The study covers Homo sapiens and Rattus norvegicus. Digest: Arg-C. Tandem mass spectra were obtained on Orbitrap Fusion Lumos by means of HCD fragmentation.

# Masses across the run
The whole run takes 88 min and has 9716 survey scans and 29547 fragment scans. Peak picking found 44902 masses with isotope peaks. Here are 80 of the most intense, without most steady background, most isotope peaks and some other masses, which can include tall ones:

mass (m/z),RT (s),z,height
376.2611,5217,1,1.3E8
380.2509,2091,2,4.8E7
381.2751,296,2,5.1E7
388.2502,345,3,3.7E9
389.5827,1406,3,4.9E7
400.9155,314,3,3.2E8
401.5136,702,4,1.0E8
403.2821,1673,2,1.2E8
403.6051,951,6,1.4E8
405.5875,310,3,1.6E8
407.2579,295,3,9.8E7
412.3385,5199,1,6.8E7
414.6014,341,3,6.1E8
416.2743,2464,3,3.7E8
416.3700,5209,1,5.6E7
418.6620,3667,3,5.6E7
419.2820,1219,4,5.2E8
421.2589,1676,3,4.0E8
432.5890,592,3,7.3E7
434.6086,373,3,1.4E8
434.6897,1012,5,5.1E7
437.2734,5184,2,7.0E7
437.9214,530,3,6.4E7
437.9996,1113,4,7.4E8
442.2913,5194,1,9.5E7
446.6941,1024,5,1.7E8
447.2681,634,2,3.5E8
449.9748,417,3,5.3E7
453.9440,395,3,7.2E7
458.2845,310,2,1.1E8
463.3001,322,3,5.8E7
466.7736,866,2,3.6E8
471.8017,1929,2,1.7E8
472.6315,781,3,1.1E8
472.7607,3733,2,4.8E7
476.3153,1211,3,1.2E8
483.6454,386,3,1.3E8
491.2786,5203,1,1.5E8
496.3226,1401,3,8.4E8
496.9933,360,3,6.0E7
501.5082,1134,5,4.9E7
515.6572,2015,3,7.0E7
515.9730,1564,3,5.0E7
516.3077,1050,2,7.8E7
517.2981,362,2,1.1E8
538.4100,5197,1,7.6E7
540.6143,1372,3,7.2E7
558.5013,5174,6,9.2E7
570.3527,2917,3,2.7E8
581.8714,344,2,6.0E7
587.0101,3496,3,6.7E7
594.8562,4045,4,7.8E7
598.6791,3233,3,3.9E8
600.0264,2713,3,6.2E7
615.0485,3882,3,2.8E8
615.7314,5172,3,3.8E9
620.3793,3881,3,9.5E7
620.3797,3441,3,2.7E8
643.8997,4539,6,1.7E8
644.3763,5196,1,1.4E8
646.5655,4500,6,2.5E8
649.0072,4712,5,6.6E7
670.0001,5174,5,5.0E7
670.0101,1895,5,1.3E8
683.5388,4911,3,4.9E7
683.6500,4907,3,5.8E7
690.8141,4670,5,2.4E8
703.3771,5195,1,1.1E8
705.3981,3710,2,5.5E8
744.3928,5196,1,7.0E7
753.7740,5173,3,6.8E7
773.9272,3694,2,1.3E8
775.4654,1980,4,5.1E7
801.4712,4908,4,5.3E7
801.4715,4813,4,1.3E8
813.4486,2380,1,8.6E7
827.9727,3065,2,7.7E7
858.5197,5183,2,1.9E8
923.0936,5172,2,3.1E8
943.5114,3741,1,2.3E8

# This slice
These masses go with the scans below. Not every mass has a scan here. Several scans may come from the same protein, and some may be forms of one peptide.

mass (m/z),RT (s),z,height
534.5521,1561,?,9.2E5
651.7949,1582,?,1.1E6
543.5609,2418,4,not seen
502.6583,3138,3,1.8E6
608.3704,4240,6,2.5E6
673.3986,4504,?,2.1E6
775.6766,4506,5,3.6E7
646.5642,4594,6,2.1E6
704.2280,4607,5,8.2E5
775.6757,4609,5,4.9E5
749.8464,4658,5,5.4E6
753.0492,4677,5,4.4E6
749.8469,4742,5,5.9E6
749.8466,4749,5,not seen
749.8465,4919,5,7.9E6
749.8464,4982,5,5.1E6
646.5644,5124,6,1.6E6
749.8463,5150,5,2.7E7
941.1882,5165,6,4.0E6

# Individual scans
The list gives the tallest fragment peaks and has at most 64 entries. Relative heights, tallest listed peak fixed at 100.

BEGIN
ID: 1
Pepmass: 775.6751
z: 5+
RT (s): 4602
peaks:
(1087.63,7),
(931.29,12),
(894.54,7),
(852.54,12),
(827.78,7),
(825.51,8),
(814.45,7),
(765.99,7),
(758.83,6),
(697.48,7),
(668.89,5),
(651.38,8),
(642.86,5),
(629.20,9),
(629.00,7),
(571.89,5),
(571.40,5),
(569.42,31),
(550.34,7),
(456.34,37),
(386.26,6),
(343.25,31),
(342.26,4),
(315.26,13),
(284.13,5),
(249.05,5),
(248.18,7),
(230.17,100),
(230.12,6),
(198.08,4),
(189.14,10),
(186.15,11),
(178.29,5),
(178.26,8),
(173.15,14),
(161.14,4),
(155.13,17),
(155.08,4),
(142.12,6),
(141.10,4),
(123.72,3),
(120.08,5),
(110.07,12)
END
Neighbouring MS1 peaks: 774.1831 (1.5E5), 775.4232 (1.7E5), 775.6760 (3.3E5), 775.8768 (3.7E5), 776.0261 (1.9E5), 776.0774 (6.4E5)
Hits:
1. (tmt)-LLLPGELAK(tmt)HAVSEGTK(tmt)AVTK(tmt)YTSSK(tmt) (prob. 90%)
Interpreted peaks:
230.17,intact tag
456.34,b2
343.25,b1
569.42,b3
315.26,a1
110.07,imm(H)
852.54,b6
651.38,y4
550.34,y3
1087.63,y14 2+
765.99,b10 2+
814.45,y5

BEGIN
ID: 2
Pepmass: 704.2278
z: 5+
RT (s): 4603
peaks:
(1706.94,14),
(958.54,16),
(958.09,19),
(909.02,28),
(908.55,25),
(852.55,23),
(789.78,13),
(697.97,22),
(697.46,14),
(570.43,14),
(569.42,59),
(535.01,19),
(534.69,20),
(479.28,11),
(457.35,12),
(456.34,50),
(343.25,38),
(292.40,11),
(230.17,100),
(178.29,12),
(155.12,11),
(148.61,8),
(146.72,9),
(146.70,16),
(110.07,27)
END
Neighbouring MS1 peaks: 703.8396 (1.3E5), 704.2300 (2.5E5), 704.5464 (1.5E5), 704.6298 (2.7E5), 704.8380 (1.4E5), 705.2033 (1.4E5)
Against scan 1, the neutral mass is about 357.24 Da lighter. The peaks in common include that scan's b1, b2, b3 and b6.
Hits:
1. (tmt)-LLLPGELAK(tmt)HAVSEGTK(tmt)AVTK(tmt)YTSS (prob. 90%)
Interpreted peaks:
230.17,intact tag
569.42,b3
456.34,b2
343.25,b1
110.07,imm(H)
852.55,b6
958.54,y14 2+
697.46,b9 2+

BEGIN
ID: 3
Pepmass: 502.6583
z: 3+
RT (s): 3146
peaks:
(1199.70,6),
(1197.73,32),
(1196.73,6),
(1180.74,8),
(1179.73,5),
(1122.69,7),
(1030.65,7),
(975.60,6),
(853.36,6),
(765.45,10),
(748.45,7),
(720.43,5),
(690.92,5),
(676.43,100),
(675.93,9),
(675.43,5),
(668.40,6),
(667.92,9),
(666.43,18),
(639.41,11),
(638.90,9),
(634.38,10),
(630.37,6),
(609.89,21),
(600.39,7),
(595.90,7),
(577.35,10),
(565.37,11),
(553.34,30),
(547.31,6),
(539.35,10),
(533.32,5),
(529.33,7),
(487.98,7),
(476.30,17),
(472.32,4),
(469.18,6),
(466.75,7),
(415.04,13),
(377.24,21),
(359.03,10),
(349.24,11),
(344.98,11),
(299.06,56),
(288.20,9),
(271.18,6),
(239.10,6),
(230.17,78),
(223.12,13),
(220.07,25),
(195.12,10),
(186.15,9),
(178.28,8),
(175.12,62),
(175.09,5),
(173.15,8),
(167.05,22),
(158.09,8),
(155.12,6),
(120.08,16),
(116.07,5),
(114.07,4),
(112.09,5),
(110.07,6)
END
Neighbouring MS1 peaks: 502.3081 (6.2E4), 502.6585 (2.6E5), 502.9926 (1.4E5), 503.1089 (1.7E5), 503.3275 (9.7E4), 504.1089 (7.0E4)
Hits:
1. (tmt)-FVTGNK(tmt)ILR (prob. 99%)
Interpreted peaks:
230.17,intact tag
175.12,y1
553.34,b6 2+
377.24,b1
609.89,b7 2+
666.43,b8 2+
476.30,b2
120.08,imm(F)
349.24,a1
565.37,y8 2+
634.38,b4
577.35,b3
288.20,y2
158.09,y1-NH3
529.33,GNK(tmt) internal
1030.65,y7
271.18,y2-NH3
112.09,imm(R-NH3)

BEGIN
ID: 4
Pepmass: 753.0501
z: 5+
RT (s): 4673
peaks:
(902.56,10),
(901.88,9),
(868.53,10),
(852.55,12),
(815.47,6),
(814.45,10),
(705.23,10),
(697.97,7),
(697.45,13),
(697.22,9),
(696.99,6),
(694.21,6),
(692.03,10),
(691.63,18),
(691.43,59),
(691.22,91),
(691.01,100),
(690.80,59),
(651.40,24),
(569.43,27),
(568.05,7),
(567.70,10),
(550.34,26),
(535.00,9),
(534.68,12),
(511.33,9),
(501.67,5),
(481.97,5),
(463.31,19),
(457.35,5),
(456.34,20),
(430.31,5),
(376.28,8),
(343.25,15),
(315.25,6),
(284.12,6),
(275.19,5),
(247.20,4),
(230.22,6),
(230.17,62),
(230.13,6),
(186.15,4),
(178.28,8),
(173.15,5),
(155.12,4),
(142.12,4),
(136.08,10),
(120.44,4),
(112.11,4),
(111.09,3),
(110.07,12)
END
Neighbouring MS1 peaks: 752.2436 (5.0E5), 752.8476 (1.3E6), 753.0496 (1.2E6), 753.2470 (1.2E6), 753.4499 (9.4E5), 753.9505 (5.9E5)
Relative to scan 1, the neutral mass is about 113.12 Da lighter. Shared peaks include that scan's b1, b2, y3, y4 and y5.
Hits:
1. (tmt)-LLPGELAK(tmt)HAVSEGTK(tmt)AVTK(tmt)YTSSK(tmt) (prob. 90%)
Interpreted peaks:
230.17,intact tag
550.34,y3
651.40,y4
456.34,b2
463.31,y2
343.25,b1
852.55,b6
110.07,imm(H)
136.08,imm(Y)
902.56,b13 2+
814.45,y5
376.28,y1
315.25,a1
284.12,PGE internal

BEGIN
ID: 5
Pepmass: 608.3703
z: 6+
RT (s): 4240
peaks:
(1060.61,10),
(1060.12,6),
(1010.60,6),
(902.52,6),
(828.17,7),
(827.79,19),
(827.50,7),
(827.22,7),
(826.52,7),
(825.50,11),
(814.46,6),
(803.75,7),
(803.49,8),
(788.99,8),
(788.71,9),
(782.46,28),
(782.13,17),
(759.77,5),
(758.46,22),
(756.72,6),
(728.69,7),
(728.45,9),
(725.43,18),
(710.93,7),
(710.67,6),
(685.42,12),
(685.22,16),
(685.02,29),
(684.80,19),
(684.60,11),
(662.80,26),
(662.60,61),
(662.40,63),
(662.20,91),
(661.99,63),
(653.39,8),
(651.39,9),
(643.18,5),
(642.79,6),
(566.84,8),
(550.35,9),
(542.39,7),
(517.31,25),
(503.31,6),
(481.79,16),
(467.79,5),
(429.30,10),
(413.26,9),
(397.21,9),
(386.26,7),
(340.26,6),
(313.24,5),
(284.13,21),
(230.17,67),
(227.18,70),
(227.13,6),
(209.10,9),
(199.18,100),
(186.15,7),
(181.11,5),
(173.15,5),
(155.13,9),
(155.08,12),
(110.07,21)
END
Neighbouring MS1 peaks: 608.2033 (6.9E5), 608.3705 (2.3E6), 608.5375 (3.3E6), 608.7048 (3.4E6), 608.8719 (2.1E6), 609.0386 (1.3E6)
Relative to scan 1, this peptide measures about 229.16 Da lighter. The peaks in common include that scan's y3, y4 and y5. Moved by the same mass: that scan's b2 to 227.18, b3 to 340.26.
Hits:
1. LLLPGELAK(tmt)HAVSEGTK(tmt)AVTK(tmt)YTSSK(tmt) (prob. 65%)
Interpreted peaks:
199.18,a2
227.18,b2
230.17,intact tag
782.46,y16 3+ iso1
758.46,y15 3+
110.07,imm(H)
284.13,PGE internal
725.43,y14 3+
782.13,y16 3+
825.50,b20 3+
397.21,LPGE internal
550.35,y3
651.39,y4
653.39,y12 3+
814.46,y5
340.26,b3

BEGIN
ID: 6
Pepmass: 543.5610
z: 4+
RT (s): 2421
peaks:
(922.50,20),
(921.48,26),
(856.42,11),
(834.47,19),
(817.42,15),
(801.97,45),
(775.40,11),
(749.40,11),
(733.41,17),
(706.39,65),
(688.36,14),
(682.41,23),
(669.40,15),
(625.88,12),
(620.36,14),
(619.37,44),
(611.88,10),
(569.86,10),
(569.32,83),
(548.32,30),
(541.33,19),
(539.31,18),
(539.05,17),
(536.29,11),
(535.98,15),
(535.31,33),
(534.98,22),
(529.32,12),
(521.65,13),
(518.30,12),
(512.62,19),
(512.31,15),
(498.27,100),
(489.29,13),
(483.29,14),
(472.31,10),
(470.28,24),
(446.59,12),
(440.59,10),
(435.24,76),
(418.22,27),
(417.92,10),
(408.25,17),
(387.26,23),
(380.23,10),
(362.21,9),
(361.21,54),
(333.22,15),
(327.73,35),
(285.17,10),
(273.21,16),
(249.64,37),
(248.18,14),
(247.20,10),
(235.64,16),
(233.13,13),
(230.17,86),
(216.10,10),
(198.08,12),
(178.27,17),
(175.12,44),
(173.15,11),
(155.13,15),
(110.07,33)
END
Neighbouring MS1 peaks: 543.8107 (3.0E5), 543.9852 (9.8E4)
Hits:
1. (tmt)-MHAPGK(tmt)GLSQSALPYR (prob. 99%)
Interpreted peaks:
498.27,b2
230.17,intact tag
569.32,b3
435.24,y3
706.39,y6
361.21,b1
801.97,y13 2+
619.37,y5
175.12,y1
249.64,b2 2+
535.31,y13 3+ iso1
110.07,imm(H)
548.32,y4
418.22,y3-NH3
921.48,y8
470.28,a2
534.98,y13 3+
541.33,a3
834.47,y7
539.31,parent-NH3 4+
539.05,parent-H2O 4+
733.41,b10 2+
817.42,y7-NH3
669.40,b9 2+
333.22,a1
688.36,y6-H2O
489.29,b10 3+
625.88,b8 2+
518.30,b11 3+
446.59,b9 3+
216.10,SQ internal

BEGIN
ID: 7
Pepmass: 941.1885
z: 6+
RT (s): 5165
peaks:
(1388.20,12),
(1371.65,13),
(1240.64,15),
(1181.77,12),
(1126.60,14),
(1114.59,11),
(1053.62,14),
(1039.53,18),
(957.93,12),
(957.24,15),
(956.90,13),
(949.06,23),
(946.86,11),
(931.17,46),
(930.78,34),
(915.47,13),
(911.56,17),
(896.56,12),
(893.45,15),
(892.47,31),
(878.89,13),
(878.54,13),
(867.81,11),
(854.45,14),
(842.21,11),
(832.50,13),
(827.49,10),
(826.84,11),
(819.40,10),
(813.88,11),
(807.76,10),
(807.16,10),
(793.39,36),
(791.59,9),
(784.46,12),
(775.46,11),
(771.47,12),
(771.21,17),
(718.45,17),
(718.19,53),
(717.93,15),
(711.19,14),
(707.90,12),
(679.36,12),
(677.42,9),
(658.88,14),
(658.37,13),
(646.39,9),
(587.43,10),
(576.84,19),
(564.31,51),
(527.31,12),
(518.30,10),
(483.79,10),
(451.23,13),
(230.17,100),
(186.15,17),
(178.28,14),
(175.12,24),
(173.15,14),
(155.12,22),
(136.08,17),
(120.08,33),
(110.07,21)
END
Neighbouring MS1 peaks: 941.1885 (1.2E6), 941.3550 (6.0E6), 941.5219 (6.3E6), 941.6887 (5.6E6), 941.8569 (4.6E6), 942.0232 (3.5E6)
Hits:
1. (tmt)-K(tmt)ESYSVYVYK(tmt)VLK(tmt)QVHPDTGISSK(tmt)AM(ox)GIMNSFVNDIFER (prob. 75%)
2. (tmt)-K(tmt)ESYSVYVYK(tmt)VLK(tmt)QVHPDTGISSK(tmt)AMGIM(ox)NSFVNDIFER (prob. 10%)
The fragments leave the site open.
Interpreted peaks for the leading candidate:
230.17,intact tag
564.31,y4
793.39,y6
120.08,imm(F)
892.47,y7
175.12,y1
110.07,imm(H)
576.84,b6 2+
1039.53,y8
136.08,imm(Y)
658.37,b7 2+
1371.65,y11
451.23,y3
956.90,b16 3+
707.90,b8 2+
527.31,b5 2+
518.30,b5-H2O 2+
587.43,b1
483.79,b4 2+

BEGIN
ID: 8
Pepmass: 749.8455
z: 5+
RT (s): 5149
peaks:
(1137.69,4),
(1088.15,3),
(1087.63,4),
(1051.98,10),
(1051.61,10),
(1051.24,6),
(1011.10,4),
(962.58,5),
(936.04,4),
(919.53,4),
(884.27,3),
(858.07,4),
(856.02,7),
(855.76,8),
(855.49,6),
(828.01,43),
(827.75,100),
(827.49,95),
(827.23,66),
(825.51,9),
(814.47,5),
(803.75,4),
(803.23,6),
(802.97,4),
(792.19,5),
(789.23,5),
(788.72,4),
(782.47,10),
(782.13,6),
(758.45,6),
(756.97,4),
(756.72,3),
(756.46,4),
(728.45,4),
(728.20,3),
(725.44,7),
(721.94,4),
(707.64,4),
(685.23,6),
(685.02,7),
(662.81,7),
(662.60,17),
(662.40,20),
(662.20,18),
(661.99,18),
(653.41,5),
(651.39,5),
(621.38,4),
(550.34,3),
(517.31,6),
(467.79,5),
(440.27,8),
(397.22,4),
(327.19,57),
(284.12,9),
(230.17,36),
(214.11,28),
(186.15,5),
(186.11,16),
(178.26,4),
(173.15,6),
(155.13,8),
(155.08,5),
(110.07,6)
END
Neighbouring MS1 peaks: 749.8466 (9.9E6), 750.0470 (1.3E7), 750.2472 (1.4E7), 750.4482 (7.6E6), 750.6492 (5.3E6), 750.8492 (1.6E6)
Hits: unknown

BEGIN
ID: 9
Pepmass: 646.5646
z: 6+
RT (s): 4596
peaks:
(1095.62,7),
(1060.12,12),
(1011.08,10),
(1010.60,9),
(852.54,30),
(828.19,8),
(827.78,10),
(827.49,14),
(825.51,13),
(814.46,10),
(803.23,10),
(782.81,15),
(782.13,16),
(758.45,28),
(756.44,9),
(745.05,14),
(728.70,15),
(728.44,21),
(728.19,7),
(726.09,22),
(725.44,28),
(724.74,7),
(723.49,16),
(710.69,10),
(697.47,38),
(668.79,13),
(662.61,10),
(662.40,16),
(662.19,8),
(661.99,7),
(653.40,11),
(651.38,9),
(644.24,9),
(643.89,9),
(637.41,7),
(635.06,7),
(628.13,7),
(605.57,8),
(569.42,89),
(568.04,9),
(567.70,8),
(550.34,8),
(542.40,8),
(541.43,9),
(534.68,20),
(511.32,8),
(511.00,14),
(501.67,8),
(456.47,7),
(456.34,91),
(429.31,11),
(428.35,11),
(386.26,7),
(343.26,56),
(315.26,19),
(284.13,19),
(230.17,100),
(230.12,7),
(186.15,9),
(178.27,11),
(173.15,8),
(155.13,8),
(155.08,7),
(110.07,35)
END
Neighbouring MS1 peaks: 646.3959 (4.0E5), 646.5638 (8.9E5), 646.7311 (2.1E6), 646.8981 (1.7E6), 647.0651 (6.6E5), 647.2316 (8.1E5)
The same neutral mass as scan 1, in a different charge state and at about the same time. The peaks in common include scan 1's b1, b2, b3, b6, y3, y4 and y5.
Hits:
1. (tmt)-LLLPGELAK(tmt)HAVSEGTK(tmt)AVTK(tmt)YTSSK(tmt) (prob. 99%)
Interpreted peaks:
230.17,intact tag
456.34,b2
569.42,b3
343.26,b1
697.47,b9 2+
110.07,imm(H)
852.54,b6
725.44,y14 3+
758.45,y15 3+
534.68,b11 3+
284.13,PGE internal
315.26,a1
782.13,y16 3+
723.49,b5
511.00,b10 3+
653.40,y12 3+
428.35,a2
814.46,y5
568.04,b12 3+ iso1
651.38,y4
541.43,a3
550.34,y3
567.70,b12 3+
155.08,PG internal

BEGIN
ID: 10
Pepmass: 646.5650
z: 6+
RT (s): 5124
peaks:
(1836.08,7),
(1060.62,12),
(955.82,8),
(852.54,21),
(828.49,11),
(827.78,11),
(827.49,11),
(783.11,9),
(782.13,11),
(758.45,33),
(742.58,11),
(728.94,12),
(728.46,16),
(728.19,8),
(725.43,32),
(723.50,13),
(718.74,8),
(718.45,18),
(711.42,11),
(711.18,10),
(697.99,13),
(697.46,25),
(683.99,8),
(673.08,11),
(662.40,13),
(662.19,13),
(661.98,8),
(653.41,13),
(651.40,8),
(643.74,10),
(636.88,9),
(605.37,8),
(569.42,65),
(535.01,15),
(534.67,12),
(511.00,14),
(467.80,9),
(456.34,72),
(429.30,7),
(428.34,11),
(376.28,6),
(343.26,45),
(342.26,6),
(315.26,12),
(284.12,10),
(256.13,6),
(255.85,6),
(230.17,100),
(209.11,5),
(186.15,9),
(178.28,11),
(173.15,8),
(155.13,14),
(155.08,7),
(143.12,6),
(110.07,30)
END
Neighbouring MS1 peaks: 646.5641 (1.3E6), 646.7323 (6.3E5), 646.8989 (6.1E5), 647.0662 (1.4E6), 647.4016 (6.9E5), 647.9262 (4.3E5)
Same precursor as scan 9, but 9 min later. Shared peaks include that scan's b9 2+, b10 3+, b11 3+, y4, y12 3+, y14 3+, y15 3+ and y16 3+.
Hits:
1. (tmt)-LLLPGELAK(tmt)HAVSEGTK(tmt)AVTK(tmt)YTSSK(tmt) (prob. 99%)
Interpreted peaks:
230.17,intact tag
456.34,b2
569.42,b3
343.26,b1
758.45,y15 3+
725.43,y14 3+
110.07,imm(H)
697.46,b9 2+
852.54,b6
511.00,b10 3+
723.50,b5
653.41,y12 3+
534.67,b11 3+
315.26,a1
428.34,a2
782.13,y16 3+
284.12,PGE internal
636.88,y7 2+
651.40,y4
155.08,PG internal
376.28,y1
209.11,HA internal

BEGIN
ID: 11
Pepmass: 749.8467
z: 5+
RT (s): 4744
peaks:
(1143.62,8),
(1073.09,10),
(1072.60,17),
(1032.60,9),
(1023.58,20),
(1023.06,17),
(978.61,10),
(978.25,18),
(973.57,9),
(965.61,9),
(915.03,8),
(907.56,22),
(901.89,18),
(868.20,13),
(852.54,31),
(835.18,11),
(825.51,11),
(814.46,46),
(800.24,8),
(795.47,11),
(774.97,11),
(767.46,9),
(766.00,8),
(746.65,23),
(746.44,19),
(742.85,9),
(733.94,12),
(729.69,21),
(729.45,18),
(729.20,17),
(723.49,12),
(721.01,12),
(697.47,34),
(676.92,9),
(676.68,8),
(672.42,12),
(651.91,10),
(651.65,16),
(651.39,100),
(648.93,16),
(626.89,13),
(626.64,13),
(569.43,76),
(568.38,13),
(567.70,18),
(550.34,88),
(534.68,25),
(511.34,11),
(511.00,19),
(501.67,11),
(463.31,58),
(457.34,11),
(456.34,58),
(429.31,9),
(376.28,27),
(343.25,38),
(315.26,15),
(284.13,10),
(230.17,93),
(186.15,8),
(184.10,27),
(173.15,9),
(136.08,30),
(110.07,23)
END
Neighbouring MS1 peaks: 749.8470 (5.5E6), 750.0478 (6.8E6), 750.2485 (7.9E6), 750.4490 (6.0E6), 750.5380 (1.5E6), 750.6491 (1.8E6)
Compared with scan 1, this peptide measures about 129.14 Da lighter. The peaks in common include that scan's b1, b2, b3, b6, b10 2+, y3, y4 and y5. Shifted by that mass, divided by the ion's charge: that scan's y14 2+ to 1023.06.
Hits:
1. (tmt)-LLLPGELAK(tmt)HAVSEGTK(tmt)AVTK(succ)YTSSK(tmt) (prob. 85%)
Interpreted peaks:
651.39,y4
230.17,intact tag
550.34,y3
569.43,b3
456.34,b2
463.31,y2
814.46,y5
343.25,b1
697.47,b9 2+
852.54,b6
136.08,imm(Y)
376.28,y1
534.68,b11 3+
110.07,imm(H)
511.00,b10 3+
746.44,parent-NH3 5+
567.70,b12 3+
901.89,b20 3+
1023.06,y14 2+
1072.60,y15 2+
315.26,a1
868.20,b19 3+
723.49,b5
825.51,PGELAK(tmt) internal
835.18,b18 3+
284.13,PGE internal
965.61,b7
1143.62,y7
766.00,b10 2+
915.03,y12 2+

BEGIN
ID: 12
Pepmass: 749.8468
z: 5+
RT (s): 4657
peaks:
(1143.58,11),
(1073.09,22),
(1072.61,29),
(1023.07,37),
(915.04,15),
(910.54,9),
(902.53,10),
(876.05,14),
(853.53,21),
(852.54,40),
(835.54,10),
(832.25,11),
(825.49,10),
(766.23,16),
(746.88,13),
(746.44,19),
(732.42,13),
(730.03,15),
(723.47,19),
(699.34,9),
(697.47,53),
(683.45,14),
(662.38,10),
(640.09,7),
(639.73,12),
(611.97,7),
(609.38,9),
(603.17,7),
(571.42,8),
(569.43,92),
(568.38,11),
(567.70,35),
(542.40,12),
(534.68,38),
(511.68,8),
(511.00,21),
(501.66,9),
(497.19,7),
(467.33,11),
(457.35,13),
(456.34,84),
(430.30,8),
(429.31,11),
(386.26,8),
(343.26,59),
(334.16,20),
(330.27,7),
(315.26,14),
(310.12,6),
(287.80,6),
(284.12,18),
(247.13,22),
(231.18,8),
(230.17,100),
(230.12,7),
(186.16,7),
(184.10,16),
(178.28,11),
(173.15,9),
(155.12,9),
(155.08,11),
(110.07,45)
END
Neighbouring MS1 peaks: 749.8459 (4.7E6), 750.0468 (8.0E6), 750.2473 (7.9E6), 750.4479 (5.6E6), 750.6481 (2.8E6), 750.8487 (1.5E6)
Hits: not identified

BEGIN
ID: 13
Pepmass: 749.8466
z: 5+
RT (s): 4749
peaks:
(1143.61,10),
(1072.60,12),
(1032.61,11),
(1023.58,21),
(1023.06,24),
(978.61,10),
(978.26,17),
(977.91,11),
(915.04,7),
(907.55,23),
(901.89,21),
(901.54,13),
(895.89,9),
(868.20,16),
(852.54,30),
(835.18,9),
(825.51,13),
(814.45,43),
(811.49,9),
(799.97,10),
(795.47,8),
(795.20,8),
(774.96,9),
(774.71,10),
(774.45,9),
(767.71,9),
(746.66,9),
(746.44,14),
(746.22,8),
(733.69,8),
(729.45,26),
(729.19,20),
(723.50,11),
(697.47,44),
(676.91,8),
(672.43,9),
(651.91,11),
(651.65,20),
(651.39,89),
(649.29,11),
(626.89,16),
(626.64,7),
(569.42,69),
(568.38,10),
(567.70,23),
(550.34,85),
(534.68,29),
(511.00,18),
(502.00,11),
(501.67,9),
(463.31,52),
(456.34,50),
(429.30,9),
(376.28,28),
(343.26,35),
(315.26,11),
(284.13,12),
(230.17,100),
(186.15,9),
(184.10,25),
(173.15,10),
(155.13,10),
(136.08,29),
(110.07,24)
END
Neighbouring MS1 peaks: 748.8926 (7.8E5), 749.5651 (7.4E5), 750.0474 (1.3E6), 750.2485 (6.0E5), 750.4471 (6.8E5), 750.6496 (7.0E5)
Same precursor as scan 11 and at about the same time. The peaks in common include scan 11's y2, y3, y4, y5, y7, y12 2+, y14 2+ and y15 2+.
Hits:
1. (tmt)-LLLPGELAK(tmt)HAVSEGTK(tmt)AVTK(succ)YTSSK(tmt) (prob. 85%)
Interpreted peaks:
230.17,intact tag
651.39,y4
550.34,y3
569.42,b3
463.31,y2
456.34,b2
697.47,b9 2+
814.45,y5
343.26,b1
852.54,b6
534.68,b11 3+
136.08,imm(Y)
376.28,y1
1023.06,y14 2+
110.07,imm(H)
567.70,b12 3+
901.89,b20 3+
511.00,b10 3+
868.20,b19 3+
746.44,parent-NH3 5+
825.51,PGELAK(tmt) internal
1072.60,y15 2+
284.13,PGE internal
315.26,a1
723.50,b5
1143.61,y7
429.30,AK(tmt) internal
835.18,b18 3+
915.04,y12 2+

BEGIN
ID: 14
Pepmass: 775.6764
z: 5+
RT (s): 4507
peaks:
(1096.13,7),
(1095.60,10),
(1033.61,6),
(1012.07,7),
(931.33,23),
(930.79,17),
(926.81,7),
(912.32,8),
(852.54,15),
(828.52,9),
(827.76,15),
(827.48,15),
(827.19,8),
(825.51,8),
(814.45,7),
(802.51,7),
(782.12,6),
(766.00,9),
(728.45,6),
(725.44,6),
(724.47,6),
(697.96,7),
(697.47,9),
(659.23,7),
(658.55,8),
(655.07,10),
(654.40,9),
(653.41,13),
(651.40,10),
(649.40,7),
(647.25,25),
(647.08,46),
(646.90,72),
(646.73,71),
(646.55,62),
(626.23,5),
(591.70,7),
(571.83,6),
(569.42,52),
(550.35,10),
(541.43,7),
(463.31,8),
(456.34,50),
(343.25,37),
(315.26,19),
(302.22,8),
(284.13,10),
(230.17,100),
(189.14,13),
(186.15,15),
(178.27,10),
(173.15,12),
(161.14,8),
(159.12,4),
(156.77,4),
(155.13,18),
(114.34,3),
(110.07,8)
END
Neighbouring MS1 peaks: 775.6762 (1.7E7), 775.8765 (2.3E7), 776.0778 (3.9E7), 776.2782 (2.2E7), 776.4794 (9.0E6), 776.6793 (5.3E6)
The same neutral mass as scan 10, in a different charge state, but 10 min earlier. Recurring here: scan 10's b2, b3, b6, b9 2+, y4, y12 3+, y14 3+ and y16 3+.
Hits:
1. (tmt)-LLLPGELAK(tmt)HAVSEGTK(tmt)AVTK(tmt)YTSSK(tmt) (prob. 90%)
Interpreted peaks:
230.17,intact tag
569.42,b3
456.34,b2
343.25,b1
315.26,a1
852.54,b6
653.41,y12 3+
651.40,y4
550.35,y3
284.13,PGE internal
766.00,b10 2+
697.47,b9 2+
825.51,PGELAK(tmt) internal
110.07,imm(H)
463.31,y2
814.45,y5
541.43,a3
782.12,y16 3+
725.44,y14 3+

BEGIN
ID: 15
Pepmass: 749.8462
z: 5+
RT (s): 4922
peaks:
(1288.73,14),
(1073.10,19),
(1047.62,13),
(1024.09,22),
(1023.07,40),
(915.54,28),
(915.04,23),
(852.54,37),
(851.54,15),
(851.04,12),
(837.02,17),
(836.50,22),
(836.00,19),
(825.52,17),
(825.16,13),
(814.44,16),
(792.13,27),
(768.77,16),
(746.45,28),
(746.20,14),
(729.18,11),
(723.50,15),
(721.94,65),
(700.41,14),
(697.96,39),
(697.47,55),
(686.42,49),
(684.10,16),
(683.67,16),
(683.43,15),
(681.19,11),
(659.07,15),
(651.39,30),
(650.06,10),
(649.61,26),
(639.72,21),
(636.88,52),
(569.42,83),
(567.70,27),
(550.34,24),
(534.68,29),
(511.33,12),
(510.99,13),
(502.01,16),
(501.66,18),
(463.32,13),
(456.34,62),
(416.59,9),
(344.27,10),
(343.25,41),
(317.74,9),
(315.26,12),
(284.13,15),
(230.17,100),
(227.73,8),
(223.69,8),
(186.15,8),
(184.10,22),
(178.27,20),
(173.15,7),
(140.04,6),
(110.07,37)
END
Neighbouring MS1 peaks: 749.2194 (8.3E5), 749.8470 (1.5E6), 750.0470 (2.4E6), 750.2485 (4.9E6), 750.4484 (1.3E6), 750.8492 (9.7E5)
Same precursor as scan 13, but 3 min later. A modification may sit on another residue here, which would move the fragments between the two sites. The peaks in common include that scan's b10 3+, b11 3+, b12 3+, y3, y4, y5, y12 2+ and y14 2+.
Hits:
1. (tmt)-LLLPGELAK(tmt)HAVSEGTK(succ)AVTK(tmt)YTSSK(tmt) (prob. 80%)
Interpreted peaks:
230.17,intact tag
569.42,b3
721.94,y9 2+
456.34,b2
697.47,b9 2+
636.88,y7 2+
686.42,y8 2+
343.25,b1
1023.07,y14 2+
852.54,b6
110.07,imm(H)
651.39,y4
534.68,b11 3+
915.54,y12 2+ iso1
746.45,parent-NH3 5+
792.13,b18 3+
567.70,b12 3+
550.34,y3
915.04,y12 2+
836.50,y10 2+ iso1
639.72,b14 3+
836.00,y10 2+
814.44,y5
284.13,PGE internal
851.54,b12 2+ iso1
723.50,b5
510.99,b10 3+
825.16,b19 3+
315.26,a1
851.04,b12 2+

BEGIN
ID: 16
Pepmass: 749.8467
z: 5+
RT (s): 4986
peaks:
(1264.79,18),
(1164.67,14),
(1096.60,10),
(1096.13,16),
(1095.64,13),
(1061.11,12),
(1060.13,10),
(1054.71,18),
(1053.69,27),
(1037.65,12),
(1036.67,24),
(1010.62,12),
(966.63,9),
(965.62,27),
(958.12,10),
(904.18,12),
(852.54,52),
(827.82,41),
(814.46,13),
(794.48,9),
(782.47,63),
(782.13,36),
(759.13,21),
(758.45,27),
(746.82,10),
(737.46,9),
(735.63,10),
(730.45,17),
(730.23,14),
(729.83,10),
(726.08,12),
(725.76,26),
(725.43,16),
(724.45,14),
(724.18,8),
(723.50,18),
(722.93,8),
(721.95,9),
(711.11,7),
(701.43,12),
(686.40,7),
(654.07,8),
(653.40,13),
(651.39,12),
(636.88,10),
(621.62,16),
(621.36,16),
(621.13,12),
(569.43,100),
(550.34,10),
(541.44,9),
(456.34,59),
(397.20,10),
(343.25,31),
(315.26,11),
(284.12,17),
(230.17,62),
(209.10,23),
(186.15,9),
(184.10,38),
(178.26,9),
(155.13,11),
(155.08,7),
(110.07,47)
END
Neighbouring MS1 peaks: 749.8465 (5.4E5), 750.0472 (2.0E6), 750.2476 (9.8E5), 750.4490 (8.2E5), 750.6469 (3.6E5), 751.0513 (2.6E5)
The same precursor as scan 11, but 4 min later. A modification may sit on another residue here, which would move the fragments between the two sites. Recurring here: scan 11's b2, b3, b5, b6, b7, y3, y4 and y5.
Hits:
1. (tmt)-LLLPGELAK(succ)HAVSEGTK(tmt)AVTK(tmt)YTSSK(tmt) (prob. 90%)
Interpreted peaks:
569.43,b3
230.17,intact tag
456.34,b2
852.54,b6
110.07,imm(H)
827.82,y17 3+
782.13,y16 3+
343.25,b1
758.45,y15 3+
965.62,b7
725.76,y14 3+ iso1
1036.67,b8
209.10,HA internal
723.50,b5
1264.79,b9
284.12,PGE internal
725.43,y14 3+
653.40,y12 3+
814.46,y5
651.39,y4
315.26,a1
636.88,y7 2+
550.34,y3
721.95,y9 2+
155.08,PG internal

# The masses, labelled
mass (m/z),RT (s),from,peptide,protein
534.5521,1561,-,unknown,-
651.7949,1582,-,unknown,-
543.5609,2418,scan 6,(tmt)-MHAPGK(tmt)GLSQSALPYR,RPS13
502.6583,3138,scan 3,(tmt)-FVTGNK(tmt)ILR,RPS13
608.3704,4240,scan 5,LLLPGELAK(tmt)HAVSEGTK(tmt)AVTK(tmt)YTSSK(tmt) (uncertain),"H2BC5 (or a close relative), if the peptide is right"
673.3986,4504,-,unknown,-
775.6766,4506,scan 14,(tmt)-LLLPGELAK(tmt)HAVSEGTK(tmt)AVTK(tmt)YTSSK(tmt),H2BC5 (or a close relative)
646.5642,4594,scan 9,(tmt)-LLLPGELAK(tmt)HAVSEGTK(tmt)AVTK(tmt)YTSSK(tmt),H2BC5 (or a close relative)
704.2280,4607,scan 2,(tmt)-LLLPGELAK(tmt)HAVSEGTK(tmt)AVTK(tmt)YTSS,H2BC5 (or a close relative)
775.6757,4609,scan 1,(tmt)-LLLPGELAK(tmt)HAVSEGTK(tmt)AVTK(tmt)YTSSK(tmt),H2BC5 (or a close relative)
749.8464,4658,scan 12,unknown,-
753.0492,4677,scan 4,(tmt)-LLPGELAK(tmt)HAVSEGTK(tmt)AVTK(tmt)YTSSK(tmt),H2BC5 (or a close relative)
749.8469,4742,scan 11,(tmt)-LLLPGELAK(tmt)HAVSEGTK(tmt)AVTK(succ)YTSSK(tmt),H2BC5 (or a close relative)
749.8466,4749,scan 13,(tmt)-LLLPGELAK(tmt)HAVSEGTK(tmt)AVTK(succ)YTSSK(tmt),H2BC5 (or a close relative)
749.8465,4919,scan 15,(tmt)-LLLPGELAK(tmt)HAVSEGTK(succ)AVTK(tmt)YTSSK(tmt) (uncertain),"H2BC5 (or a close relative), if the peptide is right"
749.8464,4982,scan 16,(tmt)-LLLPGELAK(succ)HAVSEGTK(tmt)AVTK(tmt)YTSSK(tmt),H2BC5 (or a close relative)
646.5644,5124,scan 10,(tmt)-LLLPGELAK(tmt)HAVSEGTK(tmt)AVTK(tmt)YTSSK(tmt),H2BC5 (or a close relative)
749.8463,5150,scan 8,unknown,-
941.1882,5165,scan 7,(tmt)-K(tmt)ESYSVYVYK(tmt)VLK(tmt)QVHPDTGISSK(tmt)AM(ox)GIMNSFVNDIFER (site uncertain),H2BC5 (or a close relative)

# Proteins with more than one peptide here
- Scans 1, 2, 4, 7, 9, 10, 11, 13, 14 and 16: 4 peptides of Histone H2B type 1-D (H2BC5, P58876, Homo sapiens). These scans cover residues 35-73 and 101-126 of its 126 residues. Each could also come from a close relative. Scans 5 and 15 may belong here too.
- Scans 3 and 6: 2 peptides of Small ribosomal subunit protein uS15 (RPS13, P62277, Homo sapiens). These scans cover residues 4-19 and 65-73 of its 151 residues.